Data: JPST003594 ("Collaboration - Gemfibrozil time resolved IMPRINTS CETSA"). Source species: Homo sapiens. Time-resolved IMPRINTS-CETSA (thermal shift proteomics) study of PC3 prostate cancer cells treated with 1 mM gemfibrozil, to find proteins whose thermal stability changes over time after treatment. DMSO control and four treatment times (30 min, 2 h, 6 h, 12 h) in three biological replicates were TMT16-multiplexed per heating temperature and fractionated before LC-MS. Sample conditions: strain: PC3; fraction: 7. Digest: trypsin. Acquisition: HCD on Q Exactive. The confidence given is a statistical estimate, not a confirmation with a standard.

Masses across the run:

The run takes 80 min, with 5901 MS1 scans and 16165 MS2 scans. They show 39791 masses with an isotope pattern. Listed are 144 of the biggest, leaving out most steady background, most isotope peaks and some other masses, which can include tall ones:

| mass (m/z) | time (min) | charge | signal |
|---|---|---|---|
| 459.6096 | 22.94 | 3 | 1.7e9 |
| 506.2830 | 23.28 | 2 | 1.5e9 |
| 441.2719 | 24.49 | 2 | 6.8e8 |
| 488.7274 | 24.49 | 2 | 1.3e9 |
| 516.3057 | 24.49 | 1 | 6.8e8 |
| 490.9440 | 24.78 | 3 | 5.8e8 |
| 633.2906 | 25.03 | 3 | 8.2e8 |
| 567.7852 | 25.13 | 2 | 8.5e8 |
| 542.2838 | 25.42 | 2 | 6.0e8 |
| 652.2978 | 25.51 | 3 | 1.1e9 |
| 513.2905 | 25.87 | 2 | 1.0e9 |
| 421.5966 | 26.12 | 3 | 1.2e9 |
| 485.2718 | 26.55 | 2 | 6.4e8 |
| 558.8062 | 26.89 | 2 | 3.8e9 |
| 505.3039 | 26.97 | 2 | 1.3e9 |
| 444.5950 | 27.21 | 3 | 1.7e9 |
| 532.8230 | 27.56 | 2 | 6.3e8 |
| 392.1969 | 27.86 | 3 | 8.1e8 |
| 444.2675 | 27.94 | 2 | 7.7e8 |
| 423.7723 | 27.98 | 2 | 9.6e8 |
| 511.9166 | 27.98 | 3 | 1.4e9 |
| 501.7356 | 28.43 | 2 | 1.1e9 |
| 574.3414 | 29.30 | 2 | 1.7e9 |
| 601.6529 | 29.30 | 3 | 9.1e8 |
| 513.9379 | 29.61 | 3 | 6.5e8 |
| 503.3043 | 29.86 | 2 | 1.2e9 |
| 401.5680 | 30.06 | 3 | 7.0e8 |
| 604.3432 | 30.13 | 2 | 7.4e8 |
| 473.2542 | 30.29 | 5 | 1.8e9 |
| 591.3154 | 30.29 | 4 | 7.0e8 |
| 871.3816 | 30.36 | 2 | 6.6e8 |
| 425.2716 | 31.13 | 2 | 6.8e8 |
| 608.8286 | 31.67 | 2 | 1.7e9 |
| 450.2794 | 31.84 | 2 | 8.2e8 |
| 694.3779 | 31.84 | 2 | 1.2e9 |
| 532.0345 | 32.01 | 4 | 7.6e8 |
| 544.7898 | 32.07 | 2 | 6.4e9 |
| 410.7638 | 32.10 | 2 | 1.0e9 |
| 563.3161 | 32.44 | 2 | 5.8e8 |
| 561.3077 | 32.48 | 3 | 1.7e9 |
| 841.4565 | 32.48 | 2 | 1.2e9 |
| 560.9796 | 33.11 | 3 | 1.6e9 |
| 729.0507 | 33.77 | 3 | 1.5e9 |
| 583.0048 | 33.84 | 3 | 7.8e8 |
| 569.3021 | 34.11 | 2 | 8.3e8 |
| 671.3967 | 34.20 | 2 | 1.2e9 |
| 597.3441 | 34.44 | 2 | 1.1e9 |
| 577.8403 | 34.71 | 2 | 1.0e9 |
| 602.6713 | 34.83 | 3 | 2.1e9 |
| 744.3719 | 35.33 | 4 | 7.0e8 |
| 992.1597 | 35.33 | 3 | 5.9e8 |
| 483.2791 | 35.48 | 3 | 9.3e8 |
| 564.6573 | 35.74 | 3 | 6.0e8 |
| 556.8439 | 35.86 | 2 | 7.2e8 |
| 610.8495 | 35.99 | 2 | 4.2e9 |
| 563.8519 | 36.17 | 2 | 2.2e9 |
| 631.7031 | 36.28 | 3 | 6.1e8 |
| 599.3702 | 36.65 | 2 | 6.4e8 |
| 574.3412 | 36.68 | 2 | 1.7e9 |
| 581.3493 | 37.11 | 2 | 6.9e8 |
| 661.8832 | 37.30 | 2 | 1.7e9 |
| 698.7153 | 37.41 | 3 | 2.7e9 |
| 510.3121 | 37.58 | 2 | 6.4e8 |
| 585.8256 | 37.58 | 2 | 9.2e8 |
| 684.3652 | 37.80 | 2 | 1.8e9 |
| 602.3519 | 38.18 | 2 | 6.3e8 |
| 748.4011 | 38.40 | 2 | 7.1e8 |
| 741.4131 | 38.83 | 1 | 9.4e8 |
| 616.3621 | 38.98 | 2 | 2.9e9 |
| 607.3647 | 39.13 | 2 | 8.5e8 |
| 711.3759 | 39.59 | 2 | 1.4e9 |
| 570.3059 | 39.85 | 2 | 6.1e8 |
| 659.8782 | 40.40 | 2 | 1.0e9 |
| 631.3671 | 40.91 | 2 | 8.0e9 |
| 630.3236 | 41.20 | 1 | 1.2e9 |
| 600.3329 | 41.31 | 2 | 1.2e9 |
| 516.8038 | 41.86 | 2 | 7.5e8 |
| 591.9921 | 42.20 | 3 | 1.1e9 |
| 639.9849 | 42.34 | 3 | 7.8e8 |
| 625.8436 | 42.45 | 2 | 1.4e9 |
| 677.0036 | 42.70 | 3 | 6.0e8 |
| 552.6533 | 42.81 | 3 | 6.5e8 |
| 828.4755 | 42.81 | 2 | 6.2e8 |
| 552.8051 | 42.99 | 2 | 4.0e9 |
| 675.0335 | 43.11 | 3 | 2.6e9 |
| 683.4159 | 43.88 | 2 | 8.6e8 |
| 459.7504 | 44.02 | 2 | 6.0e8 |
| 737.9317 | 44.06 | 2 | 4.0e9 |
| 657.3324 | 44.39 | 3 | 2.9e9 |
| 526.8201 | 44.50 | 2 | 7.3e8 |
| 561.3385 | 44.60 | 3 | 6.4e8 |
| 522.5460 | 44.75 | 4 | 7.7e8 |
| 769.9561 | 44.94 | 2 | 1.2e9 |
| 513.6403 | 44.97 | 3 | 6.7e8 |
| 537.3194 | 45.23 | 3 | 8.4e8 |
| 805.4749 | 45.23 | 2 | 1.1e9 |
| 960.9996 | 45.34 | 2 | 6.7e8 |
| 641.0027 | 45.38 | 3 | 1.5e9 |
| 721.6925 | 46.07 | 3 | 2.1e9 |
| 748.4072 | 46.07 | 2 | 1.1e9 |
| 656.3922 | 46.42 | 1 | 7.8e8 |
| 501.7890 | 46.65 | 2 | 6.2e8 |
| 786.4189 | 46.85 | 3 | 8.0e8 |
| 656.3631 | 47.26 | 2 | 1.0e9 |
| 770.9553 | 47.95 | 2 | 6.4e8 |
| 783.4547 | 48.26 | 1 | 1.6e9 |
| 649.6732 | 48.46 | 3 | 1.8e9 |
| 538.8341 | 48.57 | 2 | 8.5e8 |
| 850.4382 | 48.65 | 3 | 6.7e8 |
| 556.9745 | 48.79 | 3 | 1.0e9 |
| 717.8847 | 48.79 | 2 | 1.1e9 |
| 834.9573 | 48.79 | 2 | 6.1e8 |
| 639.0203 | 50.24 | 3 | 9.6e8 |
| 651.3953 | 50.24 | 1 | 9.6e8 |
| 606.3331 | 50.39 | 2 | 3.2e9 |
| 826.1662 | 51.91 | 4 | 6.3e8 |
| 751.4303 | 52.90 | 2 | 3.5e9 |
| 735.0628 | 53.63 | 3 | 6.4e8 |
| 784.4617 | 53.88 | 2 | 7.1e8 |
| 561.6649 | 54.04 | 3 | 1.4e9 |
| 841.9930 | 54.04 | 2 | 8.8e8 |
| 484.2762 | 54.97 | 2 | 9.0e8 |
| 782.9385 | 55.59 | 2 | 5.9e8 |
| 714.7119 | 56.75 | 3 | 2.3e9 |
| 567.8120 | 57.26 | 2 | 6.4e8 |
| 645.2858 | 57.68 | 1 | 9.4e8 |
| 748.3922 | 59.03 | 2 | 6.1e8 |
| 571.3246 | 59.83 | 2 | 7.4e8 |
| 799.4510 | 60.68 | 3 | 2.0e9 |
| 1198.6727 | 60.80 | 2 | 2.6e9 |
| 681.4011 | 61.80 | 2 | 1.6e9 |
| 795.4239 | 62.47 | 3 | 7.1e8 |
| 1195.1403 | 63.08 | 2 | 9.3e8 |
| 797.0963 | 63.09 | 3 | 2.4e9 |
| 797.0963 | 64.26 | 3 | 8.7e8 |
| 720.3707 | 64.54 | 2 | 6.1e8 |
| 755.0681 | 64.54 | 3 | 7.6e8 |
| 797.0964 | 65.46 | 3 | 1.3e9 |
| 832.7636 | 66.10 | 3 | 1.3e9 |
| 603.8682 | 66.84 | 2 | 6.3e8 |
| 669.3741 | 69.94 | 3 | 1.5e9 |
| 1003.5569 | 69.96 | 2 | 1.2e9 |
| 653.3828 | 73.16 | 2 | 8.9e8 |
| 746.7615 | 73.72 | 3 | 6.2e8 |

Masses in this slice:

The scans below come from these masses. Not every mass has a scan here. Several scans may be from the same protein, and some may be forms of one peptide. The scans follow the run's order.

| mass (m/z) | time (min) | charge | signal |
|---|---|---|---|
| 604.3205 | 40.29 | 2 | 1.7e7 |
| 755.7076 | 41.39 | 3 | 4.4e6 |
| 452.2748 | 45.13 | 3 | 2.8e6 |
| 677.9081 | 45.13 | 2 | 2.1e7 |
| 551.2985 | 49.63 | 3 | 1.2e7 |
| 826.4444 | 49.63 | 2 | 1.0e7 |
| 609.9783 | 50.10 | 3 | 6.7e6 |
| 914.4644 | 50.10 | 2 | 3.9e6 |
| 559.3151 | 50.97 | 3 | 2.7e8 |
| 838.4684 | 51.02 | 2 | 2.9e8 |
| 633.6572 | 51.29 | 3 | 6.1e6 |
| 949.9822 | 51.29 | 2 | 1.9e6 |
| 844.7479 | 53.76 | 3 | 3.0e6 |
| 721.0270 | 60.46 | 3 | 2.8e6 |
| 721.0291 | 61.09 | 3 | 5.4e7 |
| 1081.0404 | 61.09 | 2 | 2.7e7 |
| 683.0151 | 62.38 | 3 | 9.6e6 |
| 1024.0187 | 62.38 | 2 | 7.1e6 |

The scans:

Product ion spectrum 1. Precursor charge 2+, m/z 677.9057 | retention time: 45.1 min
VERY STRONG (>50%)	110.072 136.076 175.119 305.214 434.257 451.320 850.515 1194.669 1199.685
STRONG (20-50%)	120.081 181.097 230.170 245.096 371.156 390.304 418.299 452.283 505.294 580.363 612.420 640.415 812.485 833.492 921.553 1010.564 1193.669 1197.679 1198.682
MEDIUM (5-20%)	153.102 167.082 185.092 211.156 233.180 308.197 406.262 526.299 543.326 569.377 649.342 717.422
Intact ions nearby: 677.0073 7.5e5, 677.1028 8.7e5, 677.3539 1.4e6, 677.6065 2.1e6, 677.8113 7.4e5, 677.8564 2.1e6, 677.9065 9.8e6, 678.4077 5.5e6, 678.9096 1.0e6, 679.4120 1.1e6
Marked peaks: 175.12 y1; 543.33 y5; 850.52 y8; 921.55 y9; 434.26 b1; 505.29 b2; 812.49 b5; 526.30 y5-17; 833.49 y8-17; 406.26 a1; 308.20 internal-PPL; 305.21 cleaved tag
Best hit: (tmtpro)-EAPPLPTVAR (prob. 0.99)
From: Serine/threonine-protein phosphatase 6 regulatory subunit 2 (PPP6R2, O75170)

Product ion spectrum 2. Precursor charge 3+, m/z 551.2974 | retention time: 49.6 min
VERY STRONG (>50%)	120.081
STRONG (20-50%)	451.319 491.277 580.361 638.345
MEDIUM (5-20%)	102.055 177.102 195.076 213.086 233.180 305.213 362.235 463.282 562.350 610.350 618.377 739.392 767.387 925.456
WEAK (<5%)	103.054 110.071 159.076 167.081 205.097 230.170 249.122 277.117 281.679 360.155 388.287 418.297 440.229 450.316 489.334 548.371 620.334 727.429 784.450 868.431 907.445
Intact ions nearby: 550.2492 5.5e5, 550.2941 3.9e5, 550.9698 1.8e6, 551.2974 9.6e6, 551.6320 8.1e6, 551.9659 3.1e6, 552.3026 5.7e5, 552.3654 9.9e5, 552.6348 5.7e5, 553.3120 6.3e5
Marked peaks: 451.32 y1; 580.36 y2; 727.43 y3; 784.45 y4; 362.24 b1; 491.28 b2; 638.35 b3; 767.39 b4; 868.43 b5; 925.46 b6; 562.35 y2-18; 281.68 y2-18(2+); 620.33 b3-18; 907.45 b6-18; 463.28 a2; 610.35 a3; 739.39 a4; 159.08 internal-TG; 177.10 internal-GF-28; 205.10 internal-GF; 249.12 internal-EF-28; 277.12 internal-EF; 102.06 immonium E; 120.08 immonium F; 305.21 cleaved tag
Best hit: (tmtpro)-GEFETGFEK(tmtpro) (prob. 0.99)
From: Eukaryotic peptide chain release factor GTP-binding subunit ERF3B (GSPT2, Q8IYD1) (or a close relative)

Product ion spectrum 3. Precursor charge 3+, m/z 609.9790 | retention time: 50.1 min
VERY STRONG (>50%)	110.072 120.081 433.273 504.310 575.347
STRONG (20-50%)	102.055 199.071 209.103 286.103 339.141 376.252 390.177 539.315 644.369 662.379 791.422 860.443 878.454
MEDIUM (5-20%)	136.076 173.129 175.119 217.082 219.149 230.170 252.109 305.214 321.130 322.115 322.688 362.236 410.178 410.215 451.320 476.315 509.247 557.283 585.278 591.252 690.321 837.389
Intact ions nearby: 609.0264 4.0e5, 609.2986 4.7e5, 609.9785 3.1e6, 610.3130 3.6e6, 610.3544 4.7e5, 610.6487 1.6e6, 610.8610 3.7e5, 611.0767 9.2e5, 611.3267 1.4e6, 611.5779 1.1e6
Marked peaks: 390.18 y3; 591.25 y5; 690.32 y6; 837.39 y7; 362.24 b1; 433.27 b2; 504.31 b3; 575.35 b4; 662.38 b5; 791.42 b6; 878.45 b7; 644.37 b5-18; 860.44 b7-18; 476.32 a3; 199.07 internal-SE-18; 209.10 internal-HA; 217.08 internal-SE; 252.11 internal-NH; 321.13 internal-SNH-18; 339.14 internal-SNH; 410.18 internal-SNHA; 102.06 immonium E; 110.07 immonium H; 120.08 immonium F; 136.08 immonium Y; 305.21 cleaved tag
Best hit: (tmtpro)-GAAASESLFVSNHAY (prob. 0.99)
From: Fructose-bisphosphate aldolase A (ALDOA, P04075)

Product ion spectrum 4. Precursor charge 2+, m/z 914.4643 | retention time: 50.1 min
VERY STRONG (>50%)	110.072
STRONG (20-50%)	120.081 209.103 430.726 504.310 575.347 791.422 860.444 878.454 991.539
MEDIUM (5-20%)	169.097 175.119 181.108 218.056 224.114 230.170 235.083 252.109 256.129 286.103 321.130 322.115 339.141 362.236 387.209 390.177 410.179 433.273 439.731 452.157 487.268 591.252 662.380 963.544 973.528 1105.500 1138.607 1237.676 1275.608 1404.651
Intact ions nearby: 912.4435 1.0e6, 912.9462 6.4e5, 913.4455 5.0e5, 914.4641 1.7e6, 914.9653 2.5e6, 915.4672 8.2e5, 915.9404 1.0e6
The same neutral mass as scan 3, in a different charge state and at about the same time. Shared peaks include scan 3's b2, b3, b4, b5, b6, b7, y3 and y5.
Marked peaks: 390.18 y3; 591.25 y5; 362.24 b1; 433.27 b2; 504.31 b3; 575.35 b4; 662.38 b5; 791.42 b6; 878.45 b7; 991.54 b8; 1138.61 b9; 1237.68 b10; 860.44 b7-18; 973.53 b8-18; 963.54 a8; 181.11 internal-HA-28; 209.10 internal-HA; 224.11 internal-NH-28; 252.11 internal-NH; 321.13 internal-SNH-18; 339.14 internal-SNH; 410.18 internal-SNHA; 110.07 immonium H; 120.08 immonium F
Best hit: (tmtpro)-GAAASESLFVSNHAY (prob. 0.99)
From: Fructose-bisphosphate aldolase A (ALDOA, P04075)

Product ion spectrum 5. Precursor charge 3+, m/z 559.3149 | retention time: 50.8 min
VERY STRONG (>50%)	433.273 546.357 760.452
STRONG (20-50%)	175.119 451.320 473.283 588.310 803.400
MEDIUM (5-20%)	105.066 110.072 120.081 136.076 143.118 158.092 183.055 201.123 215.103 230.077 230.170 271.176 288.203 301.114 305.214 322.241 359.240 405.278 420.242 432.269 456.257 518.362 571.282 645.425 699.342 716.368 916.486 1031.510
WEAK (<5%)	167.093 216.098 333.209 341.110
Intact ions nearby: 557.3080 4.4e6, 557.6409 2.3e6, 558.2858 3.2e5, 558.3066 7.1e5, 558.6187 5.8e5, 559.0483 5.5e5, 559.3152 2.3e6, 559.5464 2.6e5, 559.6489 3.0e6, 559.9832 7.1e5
Marked peaks: 175.12 y1; 288.20 y2; 359.24 y3; 473.28 y4; 588.31 y5; 716.37 y6; 803.40 y7; 916.49 y8; 1031.51 y9; 433.27 b1; 546.36 b2; 645.43 b3; 760.45 b4; 158.09 y1-17; 271.18 y2-17; 456.26 y4-17; 571.28 y5-17; 699.34 y6-17; 405.28 a1; 518.36 a2; 201.12 internal-IS; 215.10 internal-VD; 216.10 internal-SQ; 230.08 internal-DN; 301.11 internal-DNA; 305.21 cleaved tag
Best hit: (tmtpro)-QLVDISQDNALR (prob. 0.99)
From: SH3 domain-binding glutamic acid-rich-like protein 3 (SH3BGRL3, Q9H299)

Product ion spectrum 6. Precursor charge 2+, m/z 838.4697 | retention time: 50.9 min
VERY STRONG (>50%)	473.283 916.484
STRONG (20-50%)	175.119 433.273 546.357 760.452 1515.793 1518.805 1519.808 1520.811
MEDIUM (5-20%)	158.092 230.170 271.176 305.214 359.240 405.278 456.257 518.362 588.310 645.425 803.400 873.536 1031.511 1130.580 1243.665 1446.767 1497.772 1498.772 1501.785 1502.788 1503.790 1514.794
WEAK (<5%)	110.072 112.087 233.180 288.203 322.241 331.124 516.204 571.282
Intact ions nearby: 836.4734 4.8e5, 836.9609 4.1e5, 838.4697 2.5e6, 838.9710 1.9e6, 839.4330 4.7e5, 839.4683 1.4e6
Same neutral mass as scan 5, in a different charge state and at about the same time. Recurring here: that scan's y1, y2, y3, y4, y5, y7, y8 and y9.
Marked peaks: 175.12 y1; 288.20 y2; 359.24 y3; 473.28 y4; 588.31 y5; 803.40 y7; 916.48 y8; 1031.51 y9; 1130.58 y10; 1243.67 y11; 433.27 b1; 546.36 b2; 645.43 b3; 760.45 b4; 873.54 b5; 158.09 y1-17; 271.18 y2-17; 456.26 y4-17; 571.28 y5-17; 405.28 a1; 518.36 a2; 331.12 internal-SQD; 112.09 immonium R-17; 305.21 cleaved tag
Best hit: (tmtpro)-QLVDISQDNALR (prob. 0.99)
From: SH3 domain-binding glutamic acid-rich-like protein 3 (SH3BGRL3, Q9H299)

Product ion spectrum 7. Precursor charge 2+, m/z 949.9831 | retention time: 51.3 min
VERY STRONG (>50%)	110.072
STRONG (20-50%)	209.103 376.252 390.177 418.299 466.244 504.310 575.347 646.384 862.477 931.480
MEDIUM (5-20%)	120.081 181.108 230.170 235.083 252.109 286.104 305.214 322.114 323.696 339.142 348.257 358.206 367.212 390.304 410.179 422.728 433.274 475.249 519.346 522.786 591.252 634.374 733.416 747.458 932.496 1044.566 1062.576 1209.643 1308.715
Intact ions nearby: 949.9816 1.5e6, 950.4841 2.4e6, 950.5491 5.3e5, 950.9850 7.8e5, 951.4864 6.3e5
Against scan 3, this peptide measures about 71.04 Da heavier. The peaks in common include scan 3's y3 and y5. Shifted by that mass: scan 3's b1 to 433.27 (b2 here), b2 to 504.31 (b3 here), b3 to 575.35 (b4 here), b4 to 646.38 (b5 here), b5 to 733.42 (b6 here).
Marked peaks: 390.18 y3; 591.25 y5; 376.25 b1; 433.27 b2; 504.31 b3; 575.35 b4; 646.38 b5; 733.42 b6; 1062.58 b9; 1209.64 b10; 1308.72 b11; 931.48 b8-18; 1044.57 b9-18; 348.26 a1; 181.11 internal-HA-28; 209.10 internal-HA; 252.11 internal-NH; 339.14 internal-SNH; 410.18 internal-SNHA; 110.07 immonium H; 120.08 immonium F; 305.21 cleaved tag
Best hit: (tmtpro)-AGAAASESLFVSNHAY (prob. 0.99)
From: Fructose-bisphosphate aldolase A (ALDOA, P04075)

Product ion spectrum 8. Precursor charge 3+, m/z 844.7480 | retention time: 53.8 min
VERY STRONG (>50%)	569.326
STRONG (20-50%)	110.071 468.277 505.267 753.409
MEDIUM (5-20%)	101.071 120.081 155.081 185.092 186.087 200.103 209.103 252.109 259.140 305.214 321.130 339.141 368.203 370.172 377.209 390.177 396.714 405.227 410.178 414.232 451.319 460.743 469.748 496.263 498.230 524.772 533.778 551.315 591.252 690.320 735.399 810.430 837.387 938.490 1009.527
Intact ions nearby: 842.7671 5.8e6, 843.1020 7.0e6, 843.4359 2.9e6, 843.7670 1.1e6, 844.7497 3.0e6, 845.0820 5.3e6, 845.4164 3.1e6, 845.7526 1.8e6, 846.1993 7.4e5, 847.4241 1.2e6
Compared with scan 7, this peptide measures about 633.27 Da heavier. The peaks in common include scan 7's y3 and y5. Moved by the same mass: that scan's b1 to 1009.53 (b7 here).
Marked peaks: 390.18 y3; 591.25 y5; 690.32 y6; 837.39 y7; 468.28 b1; 569.33 b2; 753.41 b4; 810.43 b5; 938.49 b6; 1009.53 b7; 551.32 b2-18; 735.40 b4-18; 185.09 internal-PS; 186.09 internal-GQ; 200.10 internal-QA; 209.10 internal-HA; 252.11 internal-NH; 321.13 internal-SNH-18; 339.14 internal-SNH; 370.17 internal-PSGQ; 410.18 internal-SNHA; 498.23 internal-PSGQAG; 101.07 immonium Q; 110.07 immonium H; 120.08 immonium F; 305.21 cleaved tag
Best hit: (tmtpro)-YTPSGQAGAAASESLFVSNHAY (prob. 0.90)
From: Fructose-bisphosphate aldolase A (ALDOA, P04075)

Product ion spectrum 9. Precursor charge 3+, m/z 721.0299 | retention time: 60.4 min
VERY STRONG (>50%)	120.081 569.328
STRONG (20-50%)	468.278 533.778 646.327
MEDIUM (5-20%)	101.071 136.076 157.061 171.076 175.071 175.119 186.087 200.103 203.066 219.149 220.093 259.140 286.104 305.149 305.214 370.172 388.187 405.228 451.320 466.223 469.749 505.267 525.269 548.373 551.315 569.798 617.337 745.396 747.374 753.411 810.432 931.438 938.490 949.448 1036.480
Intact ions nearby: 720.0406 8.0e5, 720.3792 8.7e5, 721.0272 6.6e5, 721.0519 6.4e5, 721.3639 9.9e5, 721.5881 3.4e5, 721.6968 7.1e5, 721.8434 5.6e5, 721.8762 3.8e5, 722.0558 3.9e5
Compared with scan 8, the neutral mass is about 371.15 Da lighter. The peaks in common include scan 8's b1, b2, b4, b5 and b6. Moved by the same mass: scan 8's y5 to 220.09 (y2 here).
Marked peaks: 220.09 y2; 468.28 b1; 569.33 b2; 753.41 b4; 810.43 b5; 938.49 b6; 203.07 y2-17; 551.32 b2-18; 186.09 internal-GQ; 200.10 internal-QA; 370.17 internal-PSGQ; 101.07 immonium Q; 120.08 immonium F; 136.08 immonium Y; 305.21 cleaved tag
Best hit: (tmtpro)-YTPSGQAGAAASESLFVSN (prob. 0.90)
From: Fructose-bisphosphate aldolase A (ALDOA, P04075)

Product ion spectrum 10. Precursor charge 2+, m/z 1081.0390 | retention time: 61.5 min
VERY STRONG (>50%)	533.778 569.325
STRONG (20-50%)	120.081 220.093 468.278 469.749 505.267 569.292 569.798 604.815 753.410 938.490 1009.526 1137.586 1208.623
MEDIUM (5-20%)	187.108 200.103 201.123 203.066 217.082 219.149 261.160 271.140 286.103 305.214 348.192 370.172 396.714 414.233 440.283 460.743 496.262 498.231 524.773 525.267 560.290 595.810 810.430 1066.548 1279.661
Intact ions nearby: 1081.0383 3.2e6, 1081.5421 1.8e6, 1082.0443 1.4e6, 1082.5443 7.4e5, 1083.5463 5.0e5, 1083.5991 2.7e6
Same neutral mass as scan 9, in a different charge state. Recurring here: that scan's b1, b2, b4, b5, b6 and y2.
Marked peaks: 220.09 y2; 468.28 b1; 569.33 b2; 753.41 b4; 810.43 b5; 938.49 b6; 1009.53 b7; 1066.55 b8; 1137.59 b9; 1208.62 b10; 1279.66 b11; 203.07 y2-17; 440.28 a1; 187.11 internal-VS; 200.10 internal-QA; 201.12 internal-SL; 217.08 internal-SE; 261.16 internal-LF; 271.14 internal-AGAA; 348.19 internal-SLF; 370.17 internal-PSGQ; 498.23 internal-PSGQAG; 120.08 immonium F; 305.21 cleaved tag
Best hit: (tmtpro)-YTPSGQAGAAASESLFVSN (prob. 0.99)
From: Fructose-bisphosphate aldolase A (ALDOA, P04075)

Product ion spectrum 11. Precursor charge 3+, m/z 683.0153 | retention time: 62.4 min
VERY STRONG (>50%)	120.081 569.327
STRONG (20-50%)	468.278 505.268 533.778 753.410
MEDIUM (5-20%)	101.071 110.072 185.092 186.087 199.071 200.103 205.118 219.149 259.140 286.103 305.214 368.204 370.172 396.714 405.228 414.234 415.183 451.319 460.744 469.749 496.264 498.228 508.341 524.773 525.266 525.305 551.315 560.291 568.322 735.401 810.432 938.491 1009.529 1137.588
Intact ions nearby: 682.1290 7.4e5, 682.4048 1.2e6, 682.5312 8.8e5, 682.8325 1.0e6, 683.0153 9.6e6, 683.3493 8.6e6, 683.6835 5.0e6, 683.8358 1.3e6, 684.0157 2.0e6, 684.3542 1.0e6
Compared with scan 10, this peptide measures about 114.04 Da lighter. The peaks in common include scan 10's b1, b2, b4, b5, b6, b7 and b9.
Marked peaks: 205.12 y2; 468.28 b1; 569.33 b2; 753.41 b4; 810.43 b5; 938.49 b6; 1009.53 b7; 1137.59 b9; 551.32 b2-18; 735.40 b4-18; 185.09 internal-PS; 186.09 internal-GQ; 200.10 internal-QA; 370.17 internal-PSGQ; 498.23 internal-PSGQAG; 101.07 immonium Q; 120.08 immonium F; 305.21 cleaved tag
Best hit: (tmtpro)-YTPSGQAGAAASESLFVS (prob. 0.90)
From: Fructose-bisphosphate aldolase A (ALDOA, P04075)

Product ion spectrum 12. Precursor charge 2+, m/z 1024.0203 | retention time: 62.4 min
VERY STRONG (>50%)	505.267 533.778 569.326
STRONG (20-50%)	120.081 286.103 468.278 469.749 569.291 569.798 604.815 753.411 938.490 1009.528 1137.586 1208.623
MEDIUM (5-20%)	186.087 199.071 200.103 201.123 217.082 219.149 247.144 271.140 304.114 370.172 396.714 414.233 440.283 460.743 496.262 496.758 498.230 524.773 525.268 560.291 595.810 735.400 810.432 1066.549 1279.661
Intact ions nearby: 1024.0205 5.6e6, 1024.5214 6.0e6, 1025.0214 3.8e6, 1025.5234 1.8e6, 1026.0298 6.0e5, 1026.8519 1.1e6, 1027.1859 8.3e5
Same neutral mass as scan 11, in a different charge state and at about the same time. The peaks in common include that scan's b1, b2, b4, b5, b6, b7 and b9.
Marked peaks: 468.28 b1; 569.33 b2; 753.41 b4; 810.43 b5; 938.49 b6; 1009.53 b7; 1066.55 b8; 1137.59 b9; 1208.62 b10; 1279.66 b11; 735.40 b4-18; 440.28 a1; 186.09 internal-GQ; 199.07 internal-SE-18; 200.10 internal-QA; 201.12 internal-SL; 217.08 internal-SE; 219.15 internal-FV-28; 247.14 internal-FV; 271.14 internal-AGAA; 286.10 internal-SES-18; 304.11 internal-SES; 370.17 internal-PSGQ; 498.23 internal-PSGQAG; 120.08 immonium F
Best hit: (tmtpro)-YTPSGQAGAAASESLFVS (prob. 0.99)
From: Fructose-bisphosphate aldolase A (ALDOA, P04075)

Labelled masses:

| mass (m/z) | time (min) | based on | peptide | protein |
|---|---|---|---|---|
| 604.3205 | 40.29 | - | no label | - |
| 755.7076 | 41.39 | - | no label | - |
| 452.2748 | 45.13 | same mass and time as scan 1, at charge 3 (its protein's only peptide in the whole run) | (tmtpro)-EAPPLPTVAR | PPP6R2 (rests on one peptide) |
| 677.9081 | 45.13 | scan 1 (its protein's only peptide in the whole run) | (tmtpro)-EAPPLPTVAR | PPP6R2 (rests on one peptide) |
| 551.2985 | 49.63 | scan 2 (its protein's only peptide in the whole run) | (tmtpro)-GEFETGFEK(tmtpro) | GSPT2 (or a close relative) (rests on one peptide) |
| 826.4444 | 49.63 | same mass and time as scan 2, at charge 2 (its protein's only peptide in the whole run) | (tmtpro)-GEFETGFEK(tmtpro) | GSPT2 (or a close relative) (rests on one peptide) |
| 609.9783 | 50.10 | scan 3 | (tmtpro)-GAAASESLFVSNHAY | ALDOA |
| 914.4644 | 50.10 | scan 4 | (tmtpro)-GAAASESLFVSNHAY | ALDOA |
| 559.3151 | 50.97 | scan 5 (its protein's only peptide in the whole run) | (tmtpro)-QLVDISQDNALR | SH3BGRL3 (rests on one peptide) |
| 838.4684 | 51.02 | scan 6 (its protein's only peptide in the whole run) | (tmtpro)-QLVDISQDNALR | SH3BGRL3 (rests on one peptide) |
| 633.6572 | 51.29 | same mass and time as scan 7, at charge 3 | (tmtpro)-AGAAASESLFVSNHAY | ALDOA |
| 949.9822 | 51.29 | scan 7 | (tmtpro)-AGAAASESLFVSNHAY | ALDOA |
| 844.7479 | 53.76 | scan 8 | (tmtpro)-YTPSGQAGAAASESLFVSNHAY | ALDOA |
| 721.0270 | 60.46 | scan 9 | (tmtpro)-YTPSGQAGAAASESLFVSN | ALDOA |
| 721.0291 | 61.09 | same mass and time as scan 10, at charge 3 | (tmtpro)-YTPSGQAGAAASESLFVSN | ALDOA |
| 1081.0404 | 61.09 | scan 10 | (tmtpro)-YTPSGQAGAAASESLFVSN | ALDOA |
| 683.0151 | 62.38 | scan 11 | (tmtpro)-YTPSGQAGAAASESLFVS | ALDOA |
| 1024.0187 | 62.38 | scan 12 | (tmtpro)-YTPSGQAGAAASESLFVS | ALDOA |

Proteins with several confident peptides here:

- Scans 3, 4, 7, 8, 9, 10, 11 and 12: 5 peptides of Fructose-bisphosphate aldolase A (ALDOA, P04075). These scans cover residues 343-364 of its 364 residues.